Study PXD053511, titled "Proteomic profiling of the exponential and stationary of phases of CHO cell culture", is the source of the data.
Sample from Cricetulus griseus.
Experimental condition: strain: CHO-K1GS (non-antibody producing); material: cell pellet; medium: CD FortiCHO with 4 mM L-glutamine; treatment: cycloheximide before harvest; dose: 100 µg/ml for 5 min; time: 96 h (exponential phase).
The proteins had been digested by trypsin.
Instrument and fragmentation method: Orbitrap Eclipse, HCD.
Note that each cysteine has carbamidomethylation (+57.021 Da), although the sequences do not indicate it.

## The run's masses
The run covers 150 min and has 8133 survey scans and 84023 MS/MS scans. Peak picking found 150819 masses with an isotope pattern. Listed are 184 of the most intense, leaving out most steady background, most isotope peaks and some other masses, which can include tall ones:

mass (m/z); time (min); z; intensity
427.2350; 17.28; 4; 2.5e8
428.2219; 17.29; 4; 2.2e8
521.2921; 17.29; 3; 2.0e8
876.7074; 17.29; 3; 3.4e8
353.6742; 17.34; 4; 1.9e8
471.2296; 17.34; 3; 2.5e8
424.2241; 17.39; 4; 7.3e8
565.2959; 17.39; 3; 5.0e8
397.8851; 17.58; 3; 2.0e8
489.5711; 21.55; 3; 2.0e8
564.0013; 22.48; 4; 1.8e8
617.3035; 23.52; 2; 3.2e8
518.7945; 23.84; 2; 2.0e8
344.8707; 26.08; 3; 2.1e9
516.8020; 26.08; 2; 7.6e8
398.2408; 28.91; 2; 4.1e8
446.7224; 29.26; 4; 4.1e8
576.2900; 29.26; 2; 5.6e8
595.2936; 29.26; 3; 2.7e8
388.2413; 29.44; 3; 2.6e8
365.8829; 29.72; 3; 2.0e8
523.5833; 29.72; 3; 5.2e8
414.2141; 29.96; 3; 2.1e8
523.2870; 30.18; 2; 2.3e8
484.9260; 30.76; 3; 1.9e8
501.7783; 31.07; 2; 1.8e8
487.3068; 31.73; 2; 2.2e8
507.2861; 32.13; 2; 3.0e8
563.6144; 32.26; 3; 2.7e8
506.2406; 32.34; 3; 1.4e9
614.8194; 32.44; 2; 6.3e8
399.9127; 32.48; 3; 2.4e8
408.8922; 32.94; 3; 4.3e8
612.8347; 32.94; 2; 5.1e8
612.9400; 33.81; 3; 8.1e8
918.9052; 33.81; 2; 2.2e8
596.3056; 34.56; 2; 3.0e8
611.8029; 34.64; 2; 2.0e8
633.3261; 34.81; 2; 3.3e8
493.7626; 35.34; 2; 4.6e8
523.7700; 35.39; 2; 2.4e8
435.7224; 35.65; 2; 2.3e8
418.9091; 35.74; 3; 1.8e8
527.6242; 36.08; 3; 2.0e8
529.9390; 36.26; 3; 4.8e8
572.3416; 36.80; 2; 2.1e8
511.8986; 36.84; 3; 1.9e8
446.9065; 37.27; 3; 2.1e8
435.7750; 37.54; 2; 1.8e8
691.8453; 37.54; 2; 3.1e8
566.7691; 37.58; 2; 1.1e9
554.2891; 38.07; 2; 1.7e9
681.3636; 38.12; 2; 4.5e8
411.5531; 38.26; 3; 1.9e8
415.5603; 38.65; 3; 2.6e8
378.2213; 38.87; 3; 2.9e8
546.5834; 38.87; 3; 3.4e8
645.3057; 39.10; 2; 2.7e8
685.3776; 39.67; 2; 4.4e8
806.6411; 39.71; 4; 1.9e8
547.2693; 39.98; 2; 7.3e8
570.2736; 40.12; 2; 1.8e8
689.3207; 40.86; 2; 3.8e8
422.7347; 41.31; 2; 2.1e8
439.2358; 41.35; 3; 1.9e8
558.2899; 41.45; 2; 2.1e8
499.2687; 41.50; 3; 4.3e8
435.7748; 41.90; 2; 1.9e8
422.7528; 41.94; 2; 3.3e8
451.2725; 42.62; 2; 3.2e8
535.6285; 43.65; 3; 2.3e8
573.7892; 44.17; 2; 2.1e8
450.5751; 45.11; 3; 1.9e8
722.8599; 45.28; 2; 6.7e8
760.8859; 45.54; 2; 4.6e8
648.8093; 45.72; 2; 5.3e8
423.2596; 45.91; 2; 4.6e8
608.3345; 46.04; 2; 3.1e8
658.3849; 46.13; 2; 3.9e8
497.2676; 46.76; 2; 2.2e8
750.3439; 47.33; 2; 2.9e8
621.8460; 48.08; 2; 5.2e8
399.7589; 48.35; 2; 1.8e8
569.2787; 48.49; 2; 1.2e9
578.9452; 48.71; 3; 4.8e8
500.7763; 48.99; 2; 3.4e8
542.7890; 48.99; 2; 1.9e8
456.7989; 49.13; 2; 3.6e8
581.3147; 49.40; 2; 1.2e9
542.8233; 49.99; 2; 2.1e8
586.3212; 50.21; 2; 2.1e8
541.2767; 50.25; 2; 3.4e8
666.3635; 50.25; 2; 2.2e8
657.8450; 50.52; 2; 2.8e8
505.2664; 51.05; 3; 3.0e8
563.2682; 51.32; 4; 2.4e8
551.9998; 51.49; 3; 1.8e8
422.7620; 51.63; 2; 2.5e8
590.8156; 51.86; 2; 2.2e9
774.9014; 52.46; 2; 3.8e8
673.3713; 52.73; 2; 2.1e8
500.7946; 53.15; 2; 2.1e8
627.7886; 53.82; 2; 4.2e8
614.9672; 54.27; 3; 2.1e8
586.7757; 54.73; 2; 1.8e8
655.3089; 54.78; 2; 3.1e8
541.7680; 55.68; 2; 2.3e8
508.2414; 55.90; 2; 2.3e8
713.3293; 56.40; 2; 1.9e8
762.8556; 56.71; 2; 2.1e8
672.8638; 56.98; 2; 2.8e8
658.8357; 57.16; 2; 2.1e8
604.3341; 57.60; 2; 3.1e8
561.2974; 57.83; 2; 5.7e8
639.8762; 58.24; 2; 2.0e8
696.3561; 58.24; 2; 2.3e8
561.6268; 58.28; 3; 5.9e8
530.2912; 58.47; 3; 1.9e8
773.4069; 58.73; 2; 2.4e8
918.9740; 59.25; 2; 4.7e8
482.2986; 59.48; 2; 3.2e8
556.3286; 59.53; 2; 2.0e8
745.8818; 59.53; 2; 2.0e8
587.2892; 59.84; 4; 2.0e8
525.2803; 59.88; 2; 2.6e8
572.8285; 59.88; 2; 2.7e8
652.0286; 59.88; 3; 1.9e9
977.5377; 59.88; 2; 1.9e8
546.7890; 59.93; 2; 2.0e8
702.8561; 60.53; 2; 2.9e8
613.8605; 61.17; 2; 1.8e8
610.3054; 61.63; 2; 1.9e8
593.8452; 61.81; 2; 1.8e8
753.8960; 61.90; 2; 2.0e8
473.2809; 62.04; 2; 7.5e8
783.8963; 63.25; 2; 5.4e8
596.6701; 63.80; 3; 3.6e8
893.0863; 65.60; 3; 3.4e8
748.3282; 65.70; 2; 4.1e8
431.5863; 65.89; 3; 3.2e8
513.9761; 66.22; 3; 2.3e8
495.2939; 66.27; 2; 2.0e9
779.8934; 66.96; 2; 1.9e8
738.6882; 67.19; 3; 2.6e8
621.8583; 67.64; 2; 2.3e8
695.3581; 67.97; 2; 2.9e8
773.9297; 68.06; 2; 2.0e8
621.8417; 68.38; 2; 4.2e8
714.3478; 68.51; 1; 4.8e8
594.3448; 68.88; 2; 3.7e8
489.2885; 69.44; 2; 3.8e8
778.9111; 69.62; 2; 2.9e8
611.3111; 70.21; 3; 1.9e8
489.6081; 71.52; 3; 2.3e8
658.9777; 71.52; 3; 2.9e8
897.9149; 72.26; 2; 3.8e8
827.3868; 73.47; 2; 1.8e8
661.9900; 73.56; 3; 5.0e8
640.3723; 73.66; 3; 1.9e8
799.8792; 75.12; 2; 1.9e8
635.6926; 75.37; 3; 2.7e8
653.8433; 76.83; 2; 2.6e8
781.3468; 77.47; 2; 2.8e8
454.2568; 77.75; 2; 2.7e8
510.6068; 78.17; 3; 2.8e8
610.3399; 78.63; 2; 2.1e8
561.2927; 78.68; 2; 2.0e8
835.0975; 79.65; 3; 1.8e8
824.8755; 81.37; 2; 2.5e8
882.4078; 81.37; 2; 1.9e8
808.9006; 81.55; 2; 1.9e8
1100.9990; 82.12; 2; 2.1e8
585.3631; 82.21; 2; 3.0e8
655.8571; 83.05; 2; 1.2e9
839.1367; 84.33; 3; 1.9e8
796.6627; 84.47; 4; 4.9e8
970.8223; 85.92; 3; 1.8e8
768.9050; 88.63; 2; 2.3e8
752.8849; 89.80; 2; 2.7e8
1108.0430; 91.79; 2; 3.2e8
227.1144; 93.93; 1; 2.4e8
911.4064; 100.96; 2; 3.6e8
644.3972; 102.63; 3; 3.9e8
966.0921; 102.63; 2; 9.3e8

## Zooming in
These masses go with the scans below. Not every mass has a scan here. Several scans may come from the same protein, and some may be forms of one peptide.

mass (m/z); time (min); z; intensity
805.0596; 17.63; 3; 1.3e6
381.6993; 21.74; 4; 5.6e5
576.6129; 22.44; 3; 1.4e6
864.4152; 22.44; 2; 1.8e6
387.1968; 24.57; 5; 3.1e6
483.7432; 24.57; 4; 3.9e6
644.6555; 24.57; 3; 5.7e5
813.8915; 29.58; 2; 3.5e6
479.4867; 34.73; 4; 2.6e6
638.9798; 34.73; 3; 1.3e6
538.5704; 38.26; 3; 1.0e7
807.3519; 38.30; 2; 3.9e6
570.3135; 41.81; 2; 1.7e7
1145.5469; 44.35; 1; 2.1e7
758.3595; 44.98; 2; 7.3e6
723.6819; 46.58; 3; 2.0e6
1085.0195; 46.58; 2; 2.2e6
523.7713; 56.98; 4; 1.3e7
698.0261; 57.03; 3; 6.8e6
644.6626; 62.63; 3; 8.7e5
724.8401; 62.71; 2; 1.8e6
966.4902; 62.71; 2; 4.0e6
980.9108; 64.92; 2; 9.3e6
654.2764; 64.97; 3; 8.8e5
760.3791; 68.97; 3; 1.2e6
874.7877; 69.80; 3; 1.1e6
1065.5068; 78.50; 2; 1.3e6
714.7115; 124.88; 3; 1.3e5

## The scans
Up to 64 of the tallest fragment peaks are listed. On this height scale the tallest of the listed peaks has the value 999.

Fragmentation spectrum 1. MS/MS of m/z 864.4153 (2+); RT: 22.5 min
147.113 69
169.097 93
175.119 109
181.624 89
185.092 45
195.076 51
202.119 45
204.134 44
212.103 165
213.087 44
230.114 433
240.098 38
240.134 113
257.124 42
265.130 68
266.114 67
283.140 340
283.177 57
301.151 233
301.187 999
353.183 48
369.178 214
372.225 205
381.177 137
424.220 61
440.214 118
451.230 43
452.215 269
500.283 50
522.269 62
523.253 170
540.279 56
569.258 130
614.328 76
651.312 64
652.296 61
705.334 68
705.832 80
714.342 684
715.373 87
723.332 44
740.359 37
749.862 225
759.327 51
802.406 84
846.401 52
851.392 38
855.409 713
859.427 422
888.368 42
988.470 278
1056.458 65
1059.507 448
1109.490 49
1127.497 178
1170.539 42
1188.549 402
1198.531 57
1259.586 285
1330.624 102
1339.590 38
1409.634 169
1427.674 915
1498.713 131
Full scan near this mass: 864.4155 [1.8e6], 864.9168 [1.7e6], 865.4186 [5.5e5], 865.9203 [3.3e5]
What it could be:
  QTAPAAEAEGSTNQAPGK: confident, 99%
Protein: Alpha-taxilin (Txlna, G3H949)
Interpreted peaks:
y(1) 147.11
y(2) 204.13
y(3) 301.19
y(4) 372.23
y(5) 500.28
y(6) 614.33
y(7) 715.37
y(8) 802.41
y(9) 859.43
y(10) 988.47
y(11) 1059.51
y(12) 1188.55
y(13) 1259.59
y(14) 1330.62
y(15) 1427.67
y(15)²⁺ 714.34
y(16) 1498.71
y(16)²⁺ 749.86
b(2) 230.11
b(3) 301.15
b(6) 540.28
b(8) 740.36
y(3)-H2O 283.18
y(12)-H2O 1170.54
y(15)-H2O²⁺ 705.33
y(15)-NH3²⁺ 705.83
b(2)-H2O 212.10
b(2)-NH3 213.09
b(3)-H2O 283.14
b(4)-NH3 381.18
b(5)-H2O 451.23
b(5)-NH3 452.22
b(6)-H2O 522.27
b(6)-NH3 523.25
b(7)-H2O 651.31
b(7)-NH3 652.30
b(8)-NH3 723.33
b(9)-H2O 851.39
b(15)-H2O 1409.63
a(2) 202.12
precursor-H2O²⁺ 855.41
int AP 169.10
int APA 240.13
int PAAE 369.18
int PAAEA 440.21
int PAAEAE 569.26

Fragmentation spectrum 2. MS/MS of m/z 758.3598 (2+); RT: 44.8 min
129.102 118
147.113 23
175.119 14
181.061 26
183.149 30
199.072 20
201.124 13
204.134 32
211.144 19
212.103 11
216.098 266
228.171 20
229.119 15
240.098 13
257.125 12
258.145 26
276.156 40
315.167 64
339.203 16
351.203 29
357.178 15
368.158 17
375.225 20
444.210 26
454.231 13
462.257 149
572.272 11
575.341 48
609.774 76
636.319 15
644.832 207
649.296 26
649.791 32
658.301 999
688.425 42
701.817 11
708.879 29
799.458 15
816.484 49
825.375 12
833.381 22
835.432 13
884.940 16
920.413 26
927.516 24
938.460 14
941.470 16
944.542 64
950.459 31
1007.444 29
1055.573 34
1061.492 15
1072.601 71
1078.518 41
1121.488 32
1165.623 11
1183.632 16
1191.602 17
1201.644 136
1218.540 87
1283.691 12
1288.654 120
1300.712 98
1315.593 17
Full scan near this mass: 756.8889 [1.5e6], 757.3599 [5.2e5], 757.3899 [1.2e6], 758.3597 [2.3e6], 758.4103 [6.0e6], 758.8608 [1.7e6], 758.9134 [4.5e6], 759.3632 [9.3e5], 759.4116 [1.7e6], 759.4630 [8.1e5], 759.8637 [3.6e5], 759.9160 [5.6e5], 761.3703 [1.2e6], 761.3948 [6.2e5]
What it could be:
  LSPPNSSSSSFSYR: confident, 99%
Protein: Emerin (Emd, A0A061HX07)
Interpreted peaks:
y(1) 175.12
y(7) 833.38
y(8) 920.41
y(9) 1007.44
y(10) 1121.49
y(11) 1218.54
y(11)²⁺ 609.77
y(12) 1315.59
y(12)²⁺ 658.30
y(13)²⁺ 701.82
b(2) 201.12
y(12)-H2O²⁺ 649.30
y(12)-NH3²⁺ 649.79
Probable co-eluting peptide: VKPLQDQNELFGK, charge 2, m/z 758.41; its peaks: y(1) 147.11, y(2) 204.13, b(2) 228.17, y(3) 351.20, y(7) 835.43, y(8) 950.46, y(9) 1078.52, b(10) 1165.62, y(10) 1191.60, y(11) 1288.65

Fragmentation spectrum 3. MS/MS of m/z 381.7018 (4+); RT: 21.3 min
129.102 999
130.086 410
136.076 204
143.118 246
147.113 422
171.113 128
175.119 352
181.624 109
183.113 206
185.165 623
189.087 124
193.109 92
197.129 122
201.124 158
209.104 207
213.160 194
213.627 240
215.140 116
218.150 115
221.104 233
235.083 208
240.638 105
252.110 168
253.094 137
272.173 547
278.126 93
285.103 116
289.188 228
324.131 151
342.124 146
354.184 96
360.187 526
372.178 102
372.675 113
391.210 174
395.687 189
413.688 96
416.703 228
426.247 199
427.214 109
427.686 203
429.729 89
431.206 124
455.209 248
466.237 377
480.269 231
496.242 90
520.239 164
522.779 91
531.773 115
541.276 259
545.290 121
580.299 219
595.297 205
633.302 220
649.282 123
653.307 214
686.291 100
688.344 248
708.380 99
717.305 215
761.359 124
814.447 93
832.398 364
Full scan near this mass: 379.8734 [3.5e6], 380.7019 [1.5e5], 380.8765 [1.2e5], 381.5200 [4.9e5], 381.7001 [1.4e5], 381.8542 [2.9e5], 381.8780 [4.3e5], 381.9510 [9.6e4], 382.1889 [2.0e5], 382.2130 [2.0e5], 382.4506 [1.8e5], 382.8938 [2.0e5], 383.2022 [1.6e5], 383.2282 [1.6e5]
What it could be:
  LNHPPEQLDAHPR: probable, 90%
Protein: Partitioning defective 3 homolog (Pard3, A0A9J7JBL4)
Interpreted peaks:
y(1) 175.12
y(2) 272.17
y(4) 480.27
y(4)²⁺ 240.64
y(5) 595.30
y(6) 708.38
y(9)²⁺ 531.77
y(10)²⁺ 580.30
b(6) 688.34

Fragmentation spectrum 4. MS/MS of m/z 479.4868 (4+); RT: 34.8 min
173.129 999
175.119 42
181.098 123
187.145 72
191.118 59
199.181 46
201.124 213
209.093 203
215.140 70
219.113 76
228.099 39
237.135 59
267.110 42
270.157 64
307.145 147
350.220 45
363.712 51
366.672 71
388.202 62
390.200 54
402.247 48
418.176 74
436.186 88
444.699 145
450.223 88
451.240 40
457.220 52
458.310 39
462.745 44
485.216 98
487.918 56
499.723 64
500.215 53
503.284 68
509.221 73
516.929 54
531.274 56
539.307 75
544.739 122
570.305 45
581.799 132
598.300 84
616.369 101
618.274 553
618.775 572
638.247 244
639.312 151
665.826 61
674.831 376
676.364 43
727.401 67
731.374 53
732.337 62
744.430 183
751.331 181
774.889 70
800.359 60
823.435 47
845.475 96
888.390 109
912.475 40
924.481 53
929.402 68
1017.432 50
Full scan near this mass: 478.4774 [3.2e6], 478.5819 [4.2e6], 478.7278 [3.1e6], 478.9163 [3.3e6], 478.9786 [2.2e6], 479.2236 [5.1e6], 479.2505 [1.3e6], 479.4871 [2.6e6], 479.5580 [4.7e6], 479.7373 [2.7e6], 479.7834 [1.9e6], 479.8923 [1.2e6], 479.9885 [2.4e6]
What it could be:
  [Gln->pyro-Glu]-QPGTSLADTHTFHHQVR: confident, 99%
Protein: Emerin (Emd, A0A061HX07)
Interpreted peaks:
y(1) 175.12
y(3) 402.25
y(4) 539.31
y(4)²⁺ 270.16
y(5) 676.36
y(6) 823.44
y(7) 924.48
y(7)²⁺ 462.75
y(8)²⁺ 531.27
y(9)²⁺ 581.80
y(9)³⁺ 388.20
y(10)²⁺ 639.31
y(11)²⁺ 674.83
y(11)³⁺ 450.22
y(12)²⁺ 731.37
y(12)³⁺ 487.92
y(13)²⁺ 774.89
y(13)³⁺ 516.93
b(2) 209.09
y(11)-H2O²⁺ 665.83
b(5)-H2O 436.19
a(2) 181.10

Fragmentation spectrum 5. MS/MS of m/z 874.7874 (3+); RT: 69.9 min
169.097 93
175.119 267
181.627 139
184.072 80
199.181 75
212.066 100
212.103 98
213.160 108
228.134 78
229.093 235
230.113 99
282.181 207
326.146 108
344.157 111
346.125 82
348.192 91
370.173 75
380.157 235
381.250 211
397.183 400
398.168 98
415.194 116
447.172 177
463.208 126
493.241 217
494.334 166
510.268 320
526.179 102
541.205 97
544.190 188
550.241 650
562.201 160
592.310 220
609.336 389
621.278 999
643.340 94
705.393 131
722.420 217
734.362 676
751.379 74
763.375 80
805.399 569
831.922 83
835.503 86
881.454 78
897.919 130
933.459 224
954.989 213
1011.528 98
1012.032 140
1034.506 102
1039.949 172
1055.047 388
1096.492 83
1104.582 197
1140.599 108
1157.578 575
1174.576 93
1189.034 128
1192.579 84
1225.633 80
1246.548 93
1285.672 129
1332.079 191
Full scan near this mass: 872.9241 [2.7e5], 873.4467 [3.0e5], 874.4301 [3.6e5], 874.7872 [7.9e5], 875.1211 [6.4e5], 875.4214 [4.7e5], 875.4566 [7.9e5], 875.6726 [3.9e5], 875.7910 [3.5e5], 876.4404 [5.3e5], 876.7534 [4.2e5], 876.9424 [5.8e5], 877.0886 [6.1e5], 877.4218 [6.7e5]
What it could be:
  ATGNAVSIFVYDVKPGAEEQTQVAK: probable, 90%
Protein: N-terminal kinase-like protein (Scyl1, G3IGT2)
Interpreted peaks:
y(11) 1157.58
y(12) 1285.67
y(12)²⁺ 643.34
y(15)²⁺ 831.92
y(16)²⁺ 881.45
y(17)²⁺ 954.99
y(18)²⁺ 1011.53
y(19)²⁺ 1055.05
y(20)²⁺ 1104.58
y(23)²⁺ 1225.63
b(3) 230.11
b(4) 344.16
b(5) 415.19
b(3)-H2O 212.10
b(4)-H2O 326.15
b(5)-H2O 397.18
b(5)-NH3 398.17
int SIF 348.19
y(18)²⁺ M+1 1012.03

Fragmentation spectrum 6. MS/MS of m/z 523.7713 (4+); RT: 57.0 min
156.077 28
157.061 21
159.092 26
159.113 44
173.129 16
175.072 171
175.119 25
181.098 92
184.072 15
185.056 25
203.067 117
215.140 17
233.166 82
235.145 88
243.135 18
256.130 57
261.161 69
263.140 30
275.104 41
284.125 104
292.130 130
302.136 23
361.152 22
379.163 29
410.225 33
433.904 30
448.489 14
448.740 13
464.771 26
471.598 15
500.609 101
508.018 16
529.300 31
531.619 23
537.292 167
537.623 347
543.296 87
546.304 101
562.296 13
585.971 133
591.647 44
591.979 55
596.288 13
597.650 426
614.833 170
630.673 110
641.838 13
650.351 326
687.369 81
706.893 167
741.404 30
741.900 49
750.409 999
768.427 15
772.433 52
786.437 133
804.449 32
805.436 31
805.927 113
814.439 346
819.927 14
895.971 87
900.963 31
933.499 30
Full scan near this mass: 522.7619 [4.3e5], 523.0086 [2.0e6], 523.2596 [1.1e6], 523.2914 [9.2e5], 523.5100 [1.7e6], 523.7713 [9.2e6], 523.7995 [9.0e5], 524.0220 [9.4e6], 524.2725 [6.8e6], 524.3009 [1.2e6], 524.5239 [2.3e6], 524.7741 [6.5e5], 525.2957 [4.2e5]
What it could be:
  DSVYQSIAHYRPISNVSR: confident, 99%
Protein: Emerin (Emd, A0A061HX07)
Interpreted peaks:
y(1) 175.12
y(5) 562.30
y(7) 772.43
y(8)²⁺ 464.77
y(9)²⁺ 546.30
y(10)²⁺ 614.83
y(10)³⁺ 410.23
y(11)²⁺ 650.35
y(11)³⁺ 433.90
y(12)²⁺ 706.89
y(12)³⁺ 471.60
y(13)²⁺ 750.41
y(13)³⁺ 500.61
y(14)²⁺ 814.44
y(14)³⁺ 543.30
y(15)²⁺ 895.97
y(15)³⁺ 597.65
y(15)⁴⁺ 448.49
y(16)³⁺ 630.67
b(2) 203.07
b(3) 302.14
y(9)-H2O²⁺ 537.29
y(11)-NH3²⁺ 641.84
y(13)-H2O²⁺ 741.40
y(13)-NH3²⁺ 741.90
y(14)-H2O²⁺ 805.44
y(14)-NH3²⁺ 805.93
b(2)-H2O 185.06
b(3)-H2O 284.13
a(2) 175.07
int VY-CO 235.15
int VY 263.14
int YQ 292.13
int YQS-H2O 361.15
int YQS 379.16
y(15)⁴⁺ M+1 448.74

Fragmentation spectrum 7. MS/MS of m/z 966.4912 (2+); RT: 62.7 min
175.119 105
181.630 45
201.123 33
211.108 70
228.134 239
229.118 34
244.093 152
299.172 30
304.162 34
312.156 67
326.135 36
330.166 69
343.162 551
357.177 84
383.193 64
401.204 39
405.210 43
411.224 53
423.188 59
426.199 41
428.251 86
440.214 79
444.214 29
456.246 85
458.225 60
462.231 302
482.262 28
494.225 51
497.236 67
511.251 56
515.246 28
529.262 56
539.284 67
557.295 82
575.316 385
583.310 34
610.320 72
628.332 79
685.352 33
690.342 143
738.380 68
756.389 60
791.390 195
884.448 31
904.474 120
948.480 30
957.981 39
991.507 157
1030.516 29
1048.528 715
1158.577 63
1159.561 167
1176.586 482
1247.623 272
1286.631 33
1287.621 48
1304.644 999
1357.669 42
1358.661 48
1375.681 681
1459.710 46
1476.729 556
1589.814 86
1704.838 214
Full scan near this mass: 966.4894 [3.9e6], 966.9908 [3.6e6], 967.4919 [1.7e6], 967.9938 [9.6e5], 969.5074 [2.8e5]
What it could be:
  VQDLTAGAQGSLTDIGTER: confident, 99%
Protein: Alpha-taxilin (Txlna, G3H949)
Interpreted peaks:
y(1) 175.12
y(2) 304.16
y(3) 405.21
y(4) 462.23
y(5) 575.32
y(6) 690.34
y(7) 791.39
y(8) 904.47
y(9) 991.51
y(10) 1048.53
y(11) 1176.59
y(12) 1247.62
y(13) 1304.64
y(14) 1375.68
y(15) 1476.73
y(16) 1589.81
y(17) 1704.84
b(2) 228.13
b(3) 343.16
b(4) 456.25
b(5) 557.30
b(6) 628.33
b(7) 685.35
b(8) 756.39
b(9) 884.45
b(14) 1357.67
y(10)-H2O 1030.52
y(11)-H2O 1158.58
y(11)-NH3 1159.56
y(13)-H2O 1286.63
y(13)-NH3 1287.62
y(14)-NH3 1358.66
y(15)-NH3 1459.71
b(2)-NH3 211.11
b(3)-NH3 326.14
b(5)-H2O 539.28
b(6)-H2O 610.32
b(8)-H2O 738.38
a(4) 428.25
precursor-NH3²⁺ 957.98
int SL 201.12
int DL 229.12
int QD 244.09
int DLT-H2O 312.16
int DLT 330.17
int QDL 357.18
int DLTA 401.20
int QDLT 458.23

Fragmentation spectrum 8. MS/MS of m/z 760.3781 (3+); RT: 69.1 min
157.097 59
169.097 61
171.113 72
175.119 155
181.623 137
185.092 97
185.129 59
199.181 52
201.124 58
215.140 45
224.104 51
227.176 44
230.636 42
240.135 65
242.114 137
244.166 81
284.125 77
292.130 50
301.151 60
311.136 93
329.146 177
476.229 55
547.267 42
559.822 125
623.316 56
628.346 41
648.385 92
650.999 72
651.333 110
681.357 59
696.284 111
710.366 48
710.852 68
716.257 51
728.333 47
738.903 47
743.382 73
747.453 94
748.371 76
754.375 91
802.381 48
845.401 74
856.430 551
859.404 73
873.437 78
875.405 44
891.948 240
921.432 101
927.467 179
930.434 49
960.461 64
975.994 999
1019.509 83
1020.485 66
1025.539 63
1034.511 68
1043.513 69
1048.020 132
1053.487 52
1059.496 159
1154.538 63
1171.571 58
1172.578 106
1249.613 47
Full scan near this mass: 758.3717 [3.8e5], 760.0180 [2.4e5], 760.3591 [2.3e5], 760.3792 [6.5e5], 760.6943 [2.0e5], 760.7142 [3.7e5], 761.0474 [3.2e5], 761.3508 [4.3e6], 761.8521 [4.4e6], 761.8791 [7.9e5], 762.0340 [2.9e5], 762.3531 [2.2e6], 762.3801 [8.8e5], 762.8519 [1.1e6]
What it could be:
  SPGSPAAPELPIETELDDRER: probable, 90%
Protein: Partitioning defective 3 homolog (Pard3, A0A9J7JBL4)
Interpreted peaks:
y(1) 175.12
y(3)²⁺ 230.64
y(12)²⁺ 743.38
y(14)²⁺ 856.43
y(15)²⁺ 891.95
y(16)²⁺ 927.47
y(17)²⁺ 975.99
y(18)²⁺ 1019.51
y(19)²⁺ 1048.02
b(2) 185.09
b(3) 242.11
b(4) 329.15
b(3)-H2O 224.10
b(4)-H2O 311.14
a(2) 157.10
a(4) 301.15
precursor-H2O³⁺ 754.38
int PA 169.10
int PAA 240.14

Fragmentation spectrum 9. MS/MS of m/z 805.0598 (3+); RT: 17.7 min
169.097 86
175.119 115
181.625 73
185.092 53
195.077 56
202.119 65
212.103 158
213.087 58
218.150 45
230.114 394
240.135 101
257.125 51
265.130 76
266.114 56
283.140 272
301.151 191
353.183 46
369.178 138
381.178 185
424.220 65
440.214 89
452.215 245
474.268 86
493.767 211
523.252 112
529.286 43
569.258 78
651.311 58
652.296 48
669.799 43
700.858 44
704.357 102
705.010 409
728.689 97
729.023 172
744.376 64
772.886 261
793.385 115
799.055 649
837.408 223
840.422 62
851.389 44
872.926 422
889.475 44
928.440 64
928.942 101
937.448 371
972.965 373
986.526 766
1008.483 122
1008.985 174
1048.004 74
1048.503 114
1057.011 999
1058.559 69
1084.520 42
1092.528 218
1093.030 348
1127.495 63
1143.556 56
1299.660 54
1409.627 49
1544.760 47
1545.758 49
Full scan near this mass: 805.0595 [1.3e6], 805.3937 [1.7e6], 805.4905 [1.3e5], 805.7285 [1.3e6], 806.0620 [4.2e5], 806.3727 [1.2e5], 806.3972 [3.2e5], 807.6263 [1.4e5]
Compared with scan 1, the neutral mass is about 685.34 Da heavier. Recurring here: scan 1's b(2) and b(3). Moved by the same mass, divided by the ion's charge: that scan's y(2) to 889.48 (y(9) here), y(3) to 986.53 (y(10) here), y(6) to 1299.66 (y(13) here), y(9) to 1544.76 (y(16) here), y(15)²⁺ to 1057.01 (y(22)²⁺ here).
What it could be:
  QTAPAAEAEGSTNQAPGKTEGAQAK: confident, 99%
Protein: Alpha-taxilin (Txlna, G3H949)
Interpreted peaks:
y(2) 218.15
y(5) 474.27
y(7) 704.36
y(9) 889.48
y(10) 986.53
y(10)²⁺ 493.77
y(11)²⁺ 529.29
y(13) 1299.66
y(14)²⁺ 700.86
y(15)²⁺ 744.38
y(16) 1544.76
y(16)²⁺ 772.89
y(17)²⁺ 837.41
y(18)²⁺ 872.93
y(19)²⁺ 937.45
y(20)²⁺ 972.97
y(21)²⁺ 1008.48
y(22)²⁺ 1057.01
y(22)³⁺ 705.01
y(23)²⁺ 1092.53
y(23)³⁺ 728.69
b(2) 230.11
b(3) 301.15
y(19)-H2O²⁺ 928.44
y(19)-NH3²⁺ 928.94
y(22)-H2O²⁺ 1048.00
y(22)-NH3²⁺ 1048.50
b(2)-H2O 212.10
b(2)-NH3 213.09
b(3)-H2O 283.14
b(4)-NH3 381.18
b(5)-NH3 452.22
b(6)-NH3 523.25
b(7)-H2O 651.31
b(7)-NH3 652.30
b(9)-H2O 851.39
b(15)-H2O 1409.63
a(2) 202.12
precursor-H2O³⁺ 799.06
int AP 169.10
int APA 240.14
int GAQ 257.13
int PAAE 369.18
int PAAEA 440.21
int PAAEAE 569.26
y(23)³⁺ M+1 729.02
y(21)²⁺ M+1 1008.99
y(23)²⁺ M+1 1093.03
y(16) M+1 1545.76

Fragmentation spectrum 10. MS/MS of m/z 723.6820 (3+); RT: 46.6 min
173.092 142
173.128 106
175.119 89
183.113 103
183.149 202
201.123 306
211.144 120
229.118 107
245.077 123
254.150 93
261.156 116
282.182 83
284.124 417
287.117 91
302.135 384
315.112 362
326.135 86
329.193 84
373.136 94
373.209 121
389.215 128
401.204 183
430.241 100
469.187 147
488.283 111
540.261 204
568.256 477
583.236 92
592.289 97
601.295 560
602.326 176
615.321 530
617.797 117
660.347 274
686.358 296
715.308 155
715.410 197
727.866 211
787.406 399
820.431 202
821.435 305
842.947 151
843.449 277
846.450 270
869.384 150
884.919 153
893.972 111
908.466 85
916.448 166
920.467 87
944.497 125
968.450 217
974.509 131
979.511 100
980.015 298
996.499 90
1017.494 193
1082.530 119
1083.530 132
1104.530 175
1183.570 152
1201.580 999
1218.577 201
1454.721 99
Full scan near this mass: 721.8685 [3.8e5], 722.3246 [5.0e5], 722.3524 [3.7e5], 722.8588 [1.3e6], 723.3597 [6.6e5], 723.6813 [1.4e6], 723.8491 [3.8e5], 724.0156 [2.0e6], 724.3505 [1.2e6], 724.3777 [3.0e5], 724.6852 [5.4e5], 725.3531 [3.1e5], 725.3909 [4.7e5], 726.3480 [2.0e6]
What it could be:
  ATEVPGCPGVPSTETAGQTGPR: confident, 99%
Protein: Alpha-taxilin (Txlna, G3H949)
Interpreted peaks:
y(1) 175.12
y(3) 329.19
y(4) 430.24
y(6) 615.32
y(7) 686.36
y(8) 787.41
y(9) 916.45
y(10) 1017.49
y(11) 1104.53
y(12) 1201.58
y(12)²⁺ 601.30
y(15) 1454.72
y(15)²⁺ 727.87
y(18)²⁺ 884.92
b(2) 173.09
b(3) 302.14
b(4) 401.20
b(7) 715.31
b(9) 869.38
b(10) 968.45
y(12)-H2O 1183.57
y(12)-H2O²⁺ 592.29
b(3)-H2O 284.12
a(4) 373.21
int EV-CO 201.12
int EV 229.12
int VPG 254.15
int PGC 315.11
int PGCPG 469.19
int PGCPGV 568.26

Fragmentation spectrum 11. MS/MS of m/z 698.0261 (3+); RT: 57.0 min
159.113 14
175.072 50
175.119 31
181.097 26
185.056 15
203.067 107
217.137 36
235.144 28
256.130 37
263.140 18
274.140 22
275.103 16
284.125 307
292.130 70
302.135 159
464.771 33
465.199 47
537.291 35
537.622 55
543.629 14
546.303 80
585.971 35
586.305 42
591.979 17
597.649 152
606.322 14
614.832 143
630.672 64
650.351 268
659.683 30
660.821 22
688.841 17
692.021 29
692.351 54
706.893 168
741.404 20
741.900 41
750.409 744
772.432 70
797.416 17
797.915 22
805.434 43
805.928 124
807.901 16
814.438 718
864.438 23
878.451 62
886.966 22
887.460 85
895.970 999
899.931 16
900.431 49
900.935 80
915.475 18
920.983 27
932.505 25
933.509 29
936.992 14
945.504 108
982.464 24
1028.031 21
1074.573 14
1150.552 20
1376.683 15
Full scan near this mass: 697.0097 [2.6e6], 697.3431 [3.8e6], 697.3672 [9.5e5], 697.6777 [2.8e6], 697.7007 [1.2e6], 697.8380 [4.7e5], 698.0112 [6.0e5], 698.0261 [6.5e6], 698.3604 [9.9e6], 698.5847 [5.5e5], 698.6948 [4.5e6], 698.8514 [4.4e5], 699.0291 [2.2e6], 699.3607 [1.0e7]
Same neutral mass as scan 6, at another charge and at about the same time. Recurring here: scan 6's y(10)²⁺, y(11)²⁺, y(12)²⁺, y(13)²⁺, y(14)²⁺, y(15)²⁺, y(15)³⁺ and y(16)³⁺.
What it could be:
  DSVYQSIAHYRPISNVSR: confident, 99%
Protein: Emerin (Emd, A0A061HX07)
Interpreted peaks:
y(1) 175.12
y(7) 772.43
y(8)²⁺ 464.77
y(9)²⁺ 546.30
y(10)²⁺ 614.83
y(11)²⁺ 650.35
y(12)²⁺ 706.89
y(13)²⁺ 750.41
y(14)²⁺ 814.44
y(15)²⁺ 895.97
y(15)³⁺ 597.65
y(16)²⁺ 945.50
y(16)³⁺ 630.67
y(17)³⁺ 659.68
b(2) 203.07
b(3) 302.14
b(4) 465.20
b(11)²⁺ 660.82
y(9)-NH3 1074.57
y(10)-NH3²⁺ 606.32
y(13)-H2O²⁺ 741.40
y(13)-NH3²⁺ 741.90
y(14)-H2O²⁺ 805.43
y(14)-NH3²⁺ 805.93
y(15)-H2O²⁺ 886.97
y(15)-NH3²⁺ 887.46
y(16)-NH3²⁺ 936.99
b(2)-H2O 185.06
b(3)-H2O 284.13
a(2) 175.07
a(3) 274.14
precursor-H2O³⁺ 692.02
precursor-NH3³⁺ 692.35
int VY-CO 235.14
int VY 263.14
int YQ 292.13

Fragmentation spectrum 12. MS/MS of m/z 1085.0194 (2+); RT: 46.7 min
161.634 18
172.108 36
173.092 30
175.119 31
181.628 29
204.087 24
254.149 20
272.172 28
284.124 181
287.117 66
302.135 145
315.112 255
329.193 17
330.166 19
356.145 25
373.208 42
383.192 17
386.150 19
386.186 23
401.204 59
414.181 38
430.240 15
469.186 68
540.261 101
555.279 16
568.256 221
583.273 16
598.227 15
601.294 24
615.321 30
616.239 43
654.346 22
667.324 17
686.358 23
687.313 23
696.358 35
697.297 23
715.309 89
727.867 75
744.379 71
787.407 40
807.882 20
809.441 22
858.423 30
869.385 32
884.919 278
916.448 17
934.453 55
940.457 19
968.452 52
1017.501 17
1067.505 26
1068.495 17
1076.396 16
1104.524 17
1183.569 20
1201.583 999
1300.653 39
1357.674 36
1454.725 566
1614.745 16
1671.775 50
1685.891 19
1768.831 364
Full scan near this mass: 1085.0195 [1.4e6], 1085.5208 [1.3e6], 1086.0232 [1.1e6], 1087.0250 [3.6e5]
Same neutral mass as scan 10, at another charge and at about the same time. The peaks in common include scan 10's y(9), y(10), y(11), y(12), y(12)²⁺, y(15), y(15)²⁺ and y(18)²⁺.
What it could be:
  ATEVPGCPGVPSTETAGQTGPR: confident, 99%
Protein: Alpha-taxilin (Txlna, G3H949)
Interpreted peaks:
y(1) 175.12
y(2) 272.17
y(3) 329.19
y(4) 430.24
y(6) 615.32
y(7) 686.36
y(8) 787.41
y(9) 916.45
y(10) 1017.50
y(11) 1104.52
y(12) 1201.58
y(12)²⁺ 601.29
y(13) 1300.65
y(14) 1357.67
y(15) 1454.73
y(15)²⁺ 727.87
y(16) 1614.75
y(16)²⁺ 807.88
y(17) 1671.78
y(18) 1768.83
y(18)²⁺ 884.92
y(19)²⁺ 934.45
b(2) 173.09
b(3) 302.14
b(4) 401.20
b(6) 555.28
b(7) 715.31
b(9) 869.39
b(10) 968.45
y(12)-H2O 1183.57
b(3)-H2O 284.12
b(4)-H2O 383.19
b(7)-H2O 697.30
a(4) 373.21
a(7) 687.31
a(10) 940.46
int VPG 254.15
int PGC 315.11
int TEV 330.17
int VPGC 414.18
int PGCPG 469.19
int PGCPGV 568.26

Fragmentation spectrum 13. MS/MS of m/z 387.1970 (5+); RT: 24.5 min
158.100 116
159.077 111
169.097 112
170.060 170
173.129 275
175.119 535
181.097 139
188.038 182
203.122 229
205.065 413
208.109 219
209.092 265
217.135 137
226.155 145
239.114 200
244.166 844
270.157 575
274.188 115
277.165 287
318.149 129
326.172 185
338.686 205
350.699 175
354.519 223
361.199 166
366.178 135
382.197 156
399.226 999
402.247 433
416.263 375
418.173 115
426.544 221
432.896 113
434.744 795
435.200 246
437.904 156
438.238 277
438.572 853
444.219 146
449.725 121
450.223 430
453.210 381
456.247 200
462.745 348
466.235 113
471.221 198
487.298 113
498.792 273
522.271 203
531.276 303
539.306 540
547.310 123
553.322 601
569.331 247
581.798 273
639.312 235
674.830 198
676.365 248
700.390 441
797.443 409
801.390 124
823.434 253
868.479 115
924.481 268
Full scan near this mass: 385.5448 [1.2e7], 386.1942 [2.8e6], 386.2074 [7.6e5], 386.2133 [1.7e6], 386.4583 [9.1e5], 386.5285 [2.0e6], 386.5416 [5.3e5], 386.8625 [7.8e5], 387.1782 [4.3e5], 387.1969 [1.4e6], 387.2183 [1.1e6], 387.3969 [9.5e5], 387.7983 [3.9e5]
Compared with scan 4, this peptide measures about 17.03 Da heavier. Shared peaks include scan 4's y(6), y(7), y(7)²⁺, y(8)²⁺, y(9)²⁺, y(10)²⁺, y(11)²⁺ and y(11)³⁺.
What it could be:
  QPGTSLADTHTFHHQVR: confident, 99%
Protein: Emerin (Emd, A0A061HX07)
Interpreted peaks:
y(1) 175.12
y(2) 274.19
y(3) 402.25
y(4) 539.31
y(4)²⁺ 270.16
y(5) 676.37
y(5)²⁺ 338.69
y(6) 823.43
y(7) 924.48
y(7)²⁺ 462.75
y(8)²⁺ 531.28
y(8)³⁺ 354.52
y(9)²⁺ 581.80
y(10)²⁺ 639.31
y(10)³⁺ 426.54
y(11)²⁺ 674.83
y(11)³⁺ 450.22
b(5) 471.22
b(2)-H2O 208.11
b(2)-NH3 209.09
b(4)-H2O 366.18
b(5)-H2O 453.21
int PGTSL 456.25
Probable co-eluting peptide: YKAPFHQLR, charge 3, m/z 387.22; its peaks: y(3) 416.26, y(4) 553.32, y(5) 700.39, y(6) 797.44, y(7) 868.48

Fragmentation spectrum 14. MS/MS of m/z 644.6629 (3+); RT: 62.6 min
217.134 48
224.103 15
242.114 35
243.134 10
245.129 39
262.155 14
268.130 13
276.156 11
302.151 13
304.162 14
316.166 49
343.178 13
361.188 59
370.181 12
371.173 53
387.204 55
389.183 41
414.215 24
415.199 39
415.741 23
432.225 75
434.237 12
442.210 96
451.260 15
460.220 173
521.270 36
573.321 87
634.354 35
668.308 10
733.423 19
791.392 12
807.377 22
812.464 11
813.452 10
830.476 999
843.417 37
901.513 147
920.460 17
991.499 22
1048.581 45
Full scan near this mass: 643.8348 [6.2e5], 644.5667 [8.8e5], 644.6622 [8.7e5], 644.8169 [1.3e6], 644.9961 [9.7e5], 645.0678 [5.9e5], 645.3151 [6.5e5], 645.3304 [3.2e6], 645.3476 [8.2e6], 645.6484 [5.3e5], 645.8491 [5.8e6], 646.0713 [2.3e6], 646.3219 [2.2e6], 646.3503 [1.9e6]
Same neutral mass as scan 7, in a different charge state and at about the same time. The peaks in common include scan 7's y(2), y(7) and y(9).
What it could be:
  VQDLTAGAQGSLTDIGTER: possible, 60%
Protein: Alpha-taxilin (Txlna, G3H949), if the peptide is right
Interpreted peaks:
y(2) 304.16
y(7) 791.39
y(9) 991.50
y(3)-H2O 387.20

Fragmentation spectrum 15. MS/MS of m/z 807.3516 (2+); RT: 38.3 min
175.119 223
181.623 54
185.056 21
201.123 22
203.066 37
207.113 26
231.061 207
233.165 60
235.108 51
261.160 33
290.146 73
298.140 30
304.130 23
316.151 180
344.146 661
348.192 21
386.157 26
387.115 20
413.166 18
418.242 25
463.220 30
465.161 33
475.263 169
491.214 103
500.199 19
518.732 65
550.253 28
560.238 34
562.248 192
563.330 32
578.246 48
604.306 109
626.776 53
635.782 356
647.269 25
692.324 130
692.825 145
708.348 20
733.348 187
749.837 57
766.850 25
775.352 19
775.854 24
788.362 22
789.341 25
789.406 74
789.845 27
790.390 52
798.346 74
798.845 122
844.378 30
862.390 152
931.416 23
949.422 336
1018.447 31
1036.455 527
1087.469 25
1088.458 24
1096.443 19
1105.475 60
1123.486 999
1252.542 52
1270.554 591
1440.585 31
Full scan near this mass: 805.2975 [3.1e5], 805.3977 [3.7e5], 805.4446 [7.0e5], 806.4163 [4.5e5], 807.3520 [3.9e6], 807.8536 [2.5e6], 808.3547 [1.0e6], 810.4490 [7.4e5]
What it could be:
  DDIFSSSEEEGKDR: confident, 99%
Protein: Emerin (Emd, A0A061HX07)
Interpreted peaks:
y(1) 175.12
y(2) 290.15
y(3) 418.24
y(4) 475.26
y(5) 604.31
y(6) 733.35
y(7) 862.39
y(8) 949.42
y(9) 1036.46
y(9)²⁺ 518.73
y(10) 1123.49
y(10)²⁺ 562.25
y(11) 1270.55
y(11)²⁺ 635.78
y(12)²⁺ 692.32
y(13)²⁺ 749.84
b(2) 231.06
b(3) 344.15
b(4) 491.21
b(5) 578.25
y(7)-H2O 844.38
y(8)-H2O 931.42
y(9)-H2O 1018.45
y(10)-H2O 1105.48
y(11)-H2O 1252.54
y(11)-H2O²⁺ 626.78
b(5)-H2O 560.24
b(6)-H2O 647.27
a(2) 203.07
a(3) 316.15
a(4) 463.22
a(5) 550.25
precursor-H2O²⁺ 798.35
precursor-NH3²⁺ 798.85
int FS-CO 207.11
int IF-CO 233.17
int FS 235.11
int IF 261.16
int IFS 348.19
y(12)²⁺ M+1 692.83

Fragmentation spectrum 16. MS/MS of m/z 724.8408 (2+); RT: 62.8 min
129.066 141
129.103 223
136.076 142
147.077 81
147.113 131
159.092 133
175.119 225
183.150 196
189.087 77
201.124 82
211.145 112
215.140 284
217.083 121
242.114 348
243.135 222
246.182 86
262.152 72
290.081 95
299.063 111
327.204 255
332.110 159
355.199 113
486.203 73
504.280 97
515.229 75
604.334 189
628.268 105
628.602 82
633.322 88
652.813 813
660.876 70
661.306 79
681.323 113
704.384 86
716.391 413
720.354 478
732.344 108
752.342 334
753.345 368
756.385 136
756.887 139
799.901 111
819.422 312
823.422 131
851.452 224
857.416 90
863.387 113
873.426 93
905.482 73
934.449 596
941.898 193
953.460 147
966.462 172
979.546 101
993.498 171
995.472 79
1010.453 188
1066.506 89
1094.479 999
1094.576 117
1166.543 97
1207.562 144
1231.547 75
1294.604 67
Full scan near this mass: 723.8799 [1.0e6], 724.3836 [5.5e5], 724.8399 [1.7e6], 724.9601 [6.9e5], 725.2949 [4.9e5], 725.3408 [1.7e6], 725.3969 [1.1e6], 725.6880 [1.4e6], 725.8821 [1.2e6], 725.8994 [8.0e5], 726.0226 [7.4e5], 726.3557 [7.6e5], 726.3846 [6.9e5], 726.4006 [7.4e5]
What it could be:
  SGPLCDVSEELSR: confident, 99%
Protein: Alpha-taxilin (Txlna, G3H949)
Interpreted peaks:
y(1) 175.12
y(2) 262.15
y(4) 504.28
y(5) 633.32
y(6) 720.35
y(7) 819.42
y(8) 934.45
y(9) 1094.48
y(10) 1207.56
y(11)²⁺ 652.81
y(12)²⁺ 681.32
b(3) 242.11
b(4) 355.20
b(5) 515.23
a(4) 327.20
int PLCD 486.20
Probable co-eluting peptide: EIIDKFTEEVVK, charge 2, m/z 725.40; its peaks: y(1) 147.11, b(2) 243.14, y(2) 246.18, y(6) 704.38, y(7) 851.45, y(8) 979.55, y(9) 1094.58

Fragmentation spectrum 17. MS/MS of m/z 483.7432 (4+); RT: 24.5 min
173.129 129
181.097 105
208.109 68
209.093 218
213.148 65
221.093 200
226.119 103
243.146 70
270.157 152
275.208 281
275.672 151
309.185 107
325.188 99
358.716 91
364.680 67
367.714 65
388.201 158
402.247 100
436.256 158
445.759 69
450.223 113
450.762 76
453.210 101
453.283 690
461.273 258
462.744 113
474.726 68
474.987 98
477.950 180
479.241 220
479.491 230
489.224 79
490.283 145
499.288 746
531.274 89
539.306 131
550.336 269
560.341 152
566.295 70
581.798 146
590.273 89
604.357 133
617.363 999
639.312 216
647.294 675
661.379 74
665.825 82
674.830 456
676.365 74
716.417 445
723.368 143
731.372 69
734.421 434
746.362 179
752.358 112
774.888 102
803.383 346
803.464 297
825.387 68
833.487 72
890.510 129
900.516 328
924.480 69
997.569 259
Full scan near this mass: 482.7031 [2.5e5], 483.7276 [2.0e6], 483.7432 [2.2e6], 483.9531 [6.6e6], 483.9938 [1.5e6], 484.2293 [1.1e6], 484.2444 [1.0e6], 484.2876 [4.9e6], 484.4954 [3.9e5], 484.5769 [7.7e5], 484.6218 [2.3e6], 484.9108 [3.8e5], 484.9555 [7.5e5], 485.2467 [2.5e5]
Same neutral mass as scan 13, in a different charge state and at about the same time. Shared peaks include scan 13's y(5), y(7), y(7)²⁺, y(8)²⁺, y(9)²⁺, y(10)²⁺, y(11)²⁺ and y(11)³⁺.
What it could be:
  QPGTSLADTHTFHHQVR: confident, 99%
Protein: Emerin (Emd, A0A061HX07)
Interpreted peaks:
y(3) 402.25
y(4) 539.31
y(4)²⁺ 270.16
y(5) 676.37
y(7) 924.48
y(7)²⁺ 462.74
y(8)²⁺ 531.27
y(9)²⁺ 581.80
y(9)³⁺ 388.20
y(10)²⁺ 639.31
y(11)²⁺ 674.83
y(11)³⁺ 450.22
y(12)²⁺ 731.37
y(13)²⁺ 774.89
b(2) 226.12
y(11)-H2O²⁺ 665.83
b(2)-H2O 208.11
b(2)-NH3 209.09
b(5)-H2O 453.21
b(6)-H2O 566.30
b(8)-H2O 752.36
precursor-H2O⁴⁺ 479.24
precursor-NH3⁴⁺ 479.49
Probable co-eluting peptide: KNPLPPSVGVADKK, charge 3, m/z 483.95; its peaks: b(2) 243.15, y(2) 275.21, b(4) 453.28, y(4) 461.27, b(5) 550.34, y(5) 560.34, y(6) 617.36, b(7) 734.42, y(8) 803.46, b(8) 833.49, b(9) 890.51, y(9) 900.52, y(10) 997.57

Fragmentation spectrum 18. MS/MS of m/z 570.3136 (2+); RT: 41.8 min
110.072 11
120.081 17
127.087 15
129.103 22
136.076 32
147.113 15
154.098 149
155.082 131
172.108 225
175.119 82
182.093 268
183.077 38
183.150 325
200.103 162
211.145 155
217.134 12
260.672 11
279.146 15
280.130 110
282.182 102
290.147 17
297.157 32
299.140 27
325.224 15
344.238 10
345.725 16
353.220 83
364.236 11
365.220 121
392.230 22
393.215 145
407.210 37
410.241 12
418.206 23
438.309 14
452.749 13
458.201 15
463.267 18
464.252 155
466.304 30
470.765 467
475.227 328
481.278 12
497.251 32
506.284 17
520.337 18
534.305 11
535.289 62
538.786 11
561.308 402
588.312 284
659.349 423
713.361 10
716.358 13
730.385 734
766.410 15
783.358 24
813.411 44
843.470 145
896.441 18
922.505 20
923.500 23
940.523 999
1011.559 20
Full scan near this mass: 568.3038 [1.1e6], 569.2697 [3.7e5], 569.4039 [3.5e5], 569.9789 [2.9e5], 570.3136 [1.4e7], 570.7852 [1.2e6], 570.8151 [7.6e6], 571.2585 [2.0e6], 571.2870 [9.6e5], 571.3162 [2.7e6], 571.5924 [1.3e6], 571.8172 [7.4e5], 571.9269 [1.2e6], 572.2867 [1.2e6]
What it could be:
  QAPIAALGQDR: confident, 99%
Protein: Emerin (Emd, A0A061HX07)
Interpreted peaks:
y(1) 175.12
y(2) 290.15
y(3) 418.21
y(4) 475.23
y(5) 588.31
y(6) 659.35
y(7) 730.39
y(8) 843.47
y(9) 940.52
y(9)²⁺ 470.77
y(10) 1011.56
y(10)²⁺ 506.28
b(2) 200.10
b(3) 297.16
b(4) 410.24
b(5) 481.28
y(4)-NH3 458.20
y(7)-NH3 713.36
y(9)-H2O 922.51
y(9)-NH3 923.50
b(2)-H2O 182.09
b(2)-NH3 183.08
b(3)-H2O 279.15
b(3)-NH3 280.13
b(4)-H2O 392.23
b(4)-NH3 393.22
b(5)-H2O 463.27
b(5)-NH3 464.25
b(6)-H2O 534.31
b(6)-NH3 535.29
a(2) 172.11
precursor-H2O²⁺ 561.31
int PI-CO 183.15
int PI 211.15
int API 282.18
int APIA 353.22
int PIAAL 466.30

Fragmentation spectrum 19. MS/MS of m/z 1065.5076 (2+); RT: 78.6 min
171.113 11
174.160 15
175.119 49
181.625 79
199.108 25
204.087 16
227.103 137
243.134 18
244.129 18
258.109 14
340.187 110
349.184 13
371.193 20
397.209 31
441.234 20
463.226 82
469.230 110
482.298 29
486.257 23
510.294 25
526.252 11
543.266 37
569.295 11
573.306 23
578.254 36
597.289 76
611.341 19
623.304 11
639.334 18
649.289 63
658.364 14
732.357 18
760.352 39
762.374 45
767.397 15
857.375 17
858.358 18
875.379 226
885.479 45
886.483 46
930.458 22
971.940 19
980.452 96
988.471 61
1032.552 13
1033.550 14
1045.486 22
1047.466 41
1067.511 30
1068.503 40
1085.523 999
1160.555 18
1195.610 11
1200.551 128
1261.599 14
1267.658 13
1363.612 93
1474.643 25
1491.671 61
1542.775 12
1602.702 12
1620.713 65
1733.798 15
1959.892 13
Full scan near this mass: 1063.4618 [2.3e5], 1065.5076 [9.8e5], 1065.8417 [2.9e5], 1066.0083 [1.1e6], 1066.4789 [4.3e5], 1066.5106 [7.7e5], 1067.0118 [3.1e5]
What it could be:
  GIPELEQYDPPELADNSSR: confident, 99%
Protein: N-terminal kinase-like protein (Scyl1, G3IGT2)
Interpreted peaks:
y(1) 175.12
y(3) 349.18
y(4) 463.23
y(5) 578.25
y(6) 649.29
y(7) 762.37
y(9) 988.47
y(10) 1085.52
y(10)²⁺ 543.27
y(11) 1200.55
y(12) 1363.61
y(13) 1491.67
y(14) 1620.71
y(15) 1733.80
y(17) 1959.89
y(17)²⁺ 980.45
b(2) 171.11
b(4) 397.21
b(5) 510.29
b(6) 639.33
b(7) 767.40
b(8) 930.46
b(9) 1045.49
y(10)-H2O 1067.51
y(10)-NH3 1068.50
y(13)-NH3 1474.64
y(14)-H2O 1602.70
y(17)-NH3²⁺ 971.94
a(5) 482.30
a(6) 611.34
int PE-CO 199.11
int PE 227.10
int EL 243.13
int EQ 258.11
int IPE 340.19
int LEQ 371.19
int PELE 469.23
int PELAD 526.25
int PELEQ 597.29
int PPELAD 623.30
int PELEQY 760.35

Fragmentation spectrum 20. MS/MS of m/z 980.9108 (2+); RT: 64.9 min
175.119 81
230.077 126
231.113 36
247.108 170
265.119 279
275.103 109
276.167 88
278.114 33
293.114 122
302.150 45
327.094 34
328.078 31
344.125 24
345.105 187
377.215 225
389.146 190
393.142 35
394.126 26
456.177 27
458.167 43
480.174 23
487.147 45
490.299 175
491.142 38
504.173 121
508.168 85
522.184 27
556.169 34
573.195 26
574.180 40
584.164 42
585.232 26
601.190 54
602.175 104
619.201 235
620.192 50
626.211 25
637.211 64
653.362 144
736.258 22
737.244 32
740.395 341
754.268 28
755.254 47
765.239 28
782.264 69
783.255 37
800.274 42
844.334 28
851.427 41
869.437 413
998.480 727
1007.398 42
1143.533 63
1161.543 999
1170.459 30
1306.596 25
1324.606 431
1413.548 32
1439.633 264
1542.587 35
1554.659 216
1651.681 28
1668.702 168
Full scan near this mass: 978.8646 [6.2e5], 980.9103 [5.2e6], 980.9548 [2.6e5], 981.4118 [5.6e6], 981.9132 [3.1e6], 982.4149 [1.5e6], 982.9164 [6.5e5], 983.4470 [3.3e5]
What it could be:
  EYNDDYYEESYLTTR: confident, 99%
Protein: Emerin (Emd, A0A061HX07)
Interpreted peaks:
y(1) 175.12
y(2) 276.17
y(3) 377.22
y(4) 490.30
y(5) 653.36
y(6) 740.40
y(7) 869.44
y(8) 998.48
y(9) 1161.54
y(10) 1324.61
y(11) 1439.63
y(12) 1554.66
y(13) 1668.70
b(2) 293.11
b(4) 522.18
b(5) 637.21
b(6) 800.27
y(7)-H2O 851.43
y(9)-H2O 1143.53
y(10)-H2O 1306.60
y(13)-NH3 1651.68
b(2)-H2O 275.10
b(3)-H2O 389.15
b(4)-H2O 504.17
b(5)-H2O 619.20
b(6)-H2O 782.26
b(6)-NH3 783.26
a(2) 265.12
int ND 230.08
int YN 278.11
int NDD 345.11
int YND 393.14
int DDY 394.13
int YYE 456.18
int YNDD 508.17

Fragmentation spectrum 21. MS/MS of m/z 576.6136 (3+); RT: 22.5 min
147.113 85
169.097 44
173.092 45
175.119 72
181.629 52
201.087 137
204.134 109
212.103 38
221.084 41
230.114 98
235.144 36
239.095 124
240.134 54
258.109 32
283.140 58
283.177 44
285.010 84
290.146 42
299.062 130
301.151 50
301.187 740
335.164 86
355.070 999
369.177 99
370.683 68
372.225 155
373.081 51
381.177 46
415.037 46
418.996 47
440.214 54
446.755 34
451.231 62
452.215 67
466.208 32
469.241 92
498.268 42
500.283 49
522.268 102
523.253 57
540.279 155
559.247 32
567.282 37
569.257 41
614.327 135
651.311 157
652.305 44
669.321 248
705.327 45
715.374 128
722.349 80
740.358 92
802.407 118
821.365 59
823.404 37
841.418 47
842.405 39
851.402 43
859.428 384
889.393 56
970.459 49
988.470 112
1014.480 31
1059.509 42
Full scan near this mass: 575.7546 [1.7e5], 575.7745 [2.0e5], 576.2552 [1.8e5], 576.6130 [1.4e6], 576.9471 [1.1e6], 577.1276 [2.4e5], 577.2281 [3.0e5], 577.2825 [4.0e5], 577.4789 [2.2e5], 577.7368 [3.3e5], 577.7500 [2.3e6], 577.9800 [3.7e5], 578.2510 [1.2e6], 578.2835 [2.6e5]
The same neutral mass as scan 1, in a different charge state and at about the same time. Shared peaks include scan 1's y(4), y(5), y(6), y(7), y(8), y(9), y(10) and y(11).
What it could be:
  QTAPAAEAEGSTNQAPGK: confident, 99%
Protein: Alpha-taxilin (Txlna, G3H949)
Interpreted peaks:
y(1) 147.11
y(2) 204.13
y(3) 301.19
y(4) 372.23
y(5) 500.28
y(6) 614.33
y(7) 715.37
y(8) 802.41
y(9) 859.43
y(10) 988.47
y(11) 1059.51
b(2) 230.11
b(3) 301.15
b(5) 469.24
b(6) 540.28
b(7) 669.32
b(8) 740.36
y(3)-H2O 283.18
y(9)-H2O 841.42
y(9)-NH3 842.41
y(10)-H2O 970.46
b(2)-H2O 212.10
b(3)-H2O 283.14
b(4)-NH3 381.18
b(5)-H2O 451.23
b(5)-NH3 452.22
b(6)-H2O 522.27
b(6)-NH3 523.25
b(7)-H2O 651.31
b(8)-H2O 722.35
int AP 169.10
int TA 173.09
int AE 201.09
int APA 240.13
int AEG 258.11
int PAAE 369.18
int PAAEA 440.21
int PAAEAE 569.26

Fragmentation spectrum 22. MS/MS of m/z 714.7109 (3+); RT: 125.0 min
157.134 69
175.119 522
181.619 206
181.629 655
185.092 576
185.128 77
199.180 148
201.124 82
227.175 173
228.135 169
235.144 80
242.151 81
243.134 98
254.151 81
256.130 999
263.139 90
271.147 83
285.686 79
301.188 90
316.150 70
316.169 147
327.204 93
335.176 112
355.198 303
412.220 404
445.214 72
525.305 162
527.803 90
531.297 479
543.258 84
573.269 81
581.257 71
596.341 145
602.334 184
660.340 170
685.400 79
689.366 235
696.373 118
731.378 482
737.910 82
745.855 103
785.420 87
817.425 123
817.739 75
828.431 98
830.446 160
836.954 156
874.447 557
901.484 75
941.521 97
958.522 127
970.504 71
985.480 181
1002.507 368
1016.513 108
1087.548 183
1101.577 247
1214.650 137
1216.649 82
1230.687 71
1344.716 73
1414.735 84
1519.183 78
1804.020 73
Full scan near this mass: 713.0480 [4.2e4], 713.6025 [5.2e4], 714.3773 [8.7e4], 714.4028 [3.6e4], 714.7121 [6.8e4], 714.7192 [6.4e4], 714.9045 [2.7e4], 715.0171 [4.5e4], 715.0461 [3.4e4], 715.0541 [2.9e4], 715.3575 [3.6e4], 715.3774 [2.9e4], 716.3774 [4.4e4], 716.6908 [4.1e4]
What it could be: unidentified

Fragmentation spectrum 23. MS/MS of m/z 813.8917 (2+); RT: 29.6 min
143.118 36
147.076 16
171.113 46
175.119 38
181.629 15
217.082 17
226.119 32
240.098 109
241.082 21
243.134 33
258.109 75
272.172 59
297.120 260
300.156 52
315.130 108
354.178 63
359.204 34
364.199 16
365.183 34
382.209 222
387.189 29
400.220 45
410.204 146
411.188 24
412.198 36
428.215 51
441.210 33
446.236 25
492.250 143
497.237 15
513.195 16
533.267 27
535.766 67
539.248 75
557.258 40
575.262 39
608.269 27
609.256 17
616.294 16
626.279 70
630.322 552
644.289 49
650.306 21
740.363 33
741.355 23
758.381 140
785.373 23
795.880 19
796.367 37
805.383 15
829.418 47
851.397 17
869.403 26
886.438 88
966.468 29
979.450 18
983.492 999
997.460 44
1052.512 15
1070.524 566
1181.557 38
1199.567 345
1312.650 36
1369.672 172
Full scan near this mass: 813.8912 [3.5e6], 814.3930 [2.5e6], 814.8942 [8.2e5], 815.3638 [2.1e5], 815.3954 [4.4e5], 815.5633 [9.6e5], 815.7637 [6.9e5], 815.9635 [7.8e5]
What it could be:
  EQGLESPGAQPSSSPR: confident, 99%
Protein: Alpha-taxilin (Txlna, G3H949)
Interpreted peaks:
y(1) 175.12
y(2) 272.17
y(3) 359.20
y(4) 446.24
y(5) 533.27
y(6) 630.32
y(7) 758.38
y(8) 829.42
y(9) 886.44
y(10) 983.49
y(10)²⁺ 492.25
y(11) 1070.52
y(11)²⁺ 535.77
y(12) 1199.57
y(13) 1312.65
y(14) 1369.67
b(2) 258.11
b(3) 315.13
b(4) 428.22
b(5) 557.26
b(6) 644.29
b(9) 869.40
b(10) 997.46
y(7)-H2O 740.36
y(10)-NH3 966.47
y(11)-H2O 1052.51
b(2)-H2O 240.10
b(2)-NH3 241.08
b(3)-H2O 297.12
b(4)-H2O 410.20
b(4)-NH3 411.19
b(5)-H2O 539.25
b(6)-H2O 626.28
b(9)-H2O 851.40
b(10)-H2O 979.45
a(4) 400.22
a(6) 616.29
precursor-NH3²⁺ 805.38
int GL-CO 143.12
int GL 171.11
int ES 217.08
int QP 226.12
int LE 243.13
int GLE 300.16
int PGAQ 354.18
int GLES 387.19

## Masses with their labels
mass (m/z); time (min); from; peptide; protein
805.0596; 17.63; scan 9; QTAPAAEAEGSTNQAPGKTEGAQAK; Txlna
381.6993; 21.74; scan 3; LNHPPEQLDAHPR; Pard3
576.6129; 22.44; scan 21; QTAPAAEAEGSTNQAPGK; Txlna
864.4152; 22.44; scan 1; QTAPAAEAEGSTNQAPGK; Txlna
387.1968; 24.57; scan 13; QPGTSLADTHTFHHQVR; Emd
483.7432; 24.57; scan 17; QPGTSLADTHTFHHQVR; Emd
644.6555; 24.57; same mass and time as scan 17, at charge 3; QPGTSLADTHTFHHQVR; Emd
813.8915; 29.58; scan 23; EQGLESPGAQPSSSPR; Txlna
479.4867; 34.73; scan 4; [Gln->pyro-Glu]-QPGTSLADTHTFHHQVR; Emd
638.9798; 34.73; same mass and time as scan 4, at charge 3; [Gln->pyro-Glu]-QPGTSLADTHTFHHQVR; Emd
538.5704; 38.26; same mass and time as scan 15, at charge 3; DDIFSSSEEEGKDR; Emd
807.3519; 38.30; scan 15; DDIFSSSEEEGKDR; Emd
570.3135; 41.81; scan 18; QAPIAALGQDR; Emd
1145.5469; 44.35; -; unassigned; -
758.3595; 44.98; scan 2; LSPPNSSSSSFSYR; Emd
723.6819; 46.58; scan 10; ATEVPGCPGVPSTETAGQTGPR; Txlna
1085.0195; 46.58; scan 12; ATEVPGCPGVPSTETAGQTGPR; Txlna
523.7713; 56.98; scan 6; DSVYQSIAHYRPISNVSR; Emd
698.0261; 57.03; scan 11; DSVYQSIAHYRPISNVSR; Emd
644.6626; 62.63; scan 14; VQDLTAGAQGSLTDIGTER (uncertain); Txlna, if the peptide is right
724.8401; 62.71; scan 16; SGPLCDVSEELSR; Txlna
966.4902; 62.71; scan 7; VQDLTAGAQGSLTDIGTER; Txlna
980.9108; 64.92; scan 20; EYNDDYYEESYLTTR; Emd
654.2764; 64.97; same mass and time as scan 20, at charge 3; EYNDDYYEESYLTTR; Emd
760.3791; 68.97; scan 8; SPGSPAAPELPIETELDDRER; Pard3
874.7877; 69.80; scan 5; ATGNAVSIFVYDVKPGAEEQTQVAK; Scyl1
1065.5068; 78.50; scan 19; GIPELEQYDPPELADNSSR; Scyl1
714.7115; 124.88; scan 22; unassigned; -

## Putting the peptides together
- Scans 1, 7, 9, 10, 12, 16, 21 and 23: 6 peptides of Alpha-taxilin (Txlna, G3H949). These scans cover residues 36-60, 64-76, 485-503 and 513-550 of its 557 residues. Scan 14 may belong here too.
- Scans 2, 4, 6, 11, 13, 15, 17, 18 and 20: 6 peptides of Emerin (Emd, A0A061HX07). These scans cover residues 48-61, 90-104, 120-150, 158-175 and 212-222 of its 259 residues.
- Scans 3 and 8: 2 peptides of Partitioning defective 3 homolog (Pard3, A0A9J7JBL4). These scans cover residues 408-420 and 692-712 of its 1337 residues.
- Scans 5 and 19: 2 peptides of N-terminal kinase-like protein (Scyl1, G3IGT2). These scans cover residues 38-62 and 177-195 of its 805 residues.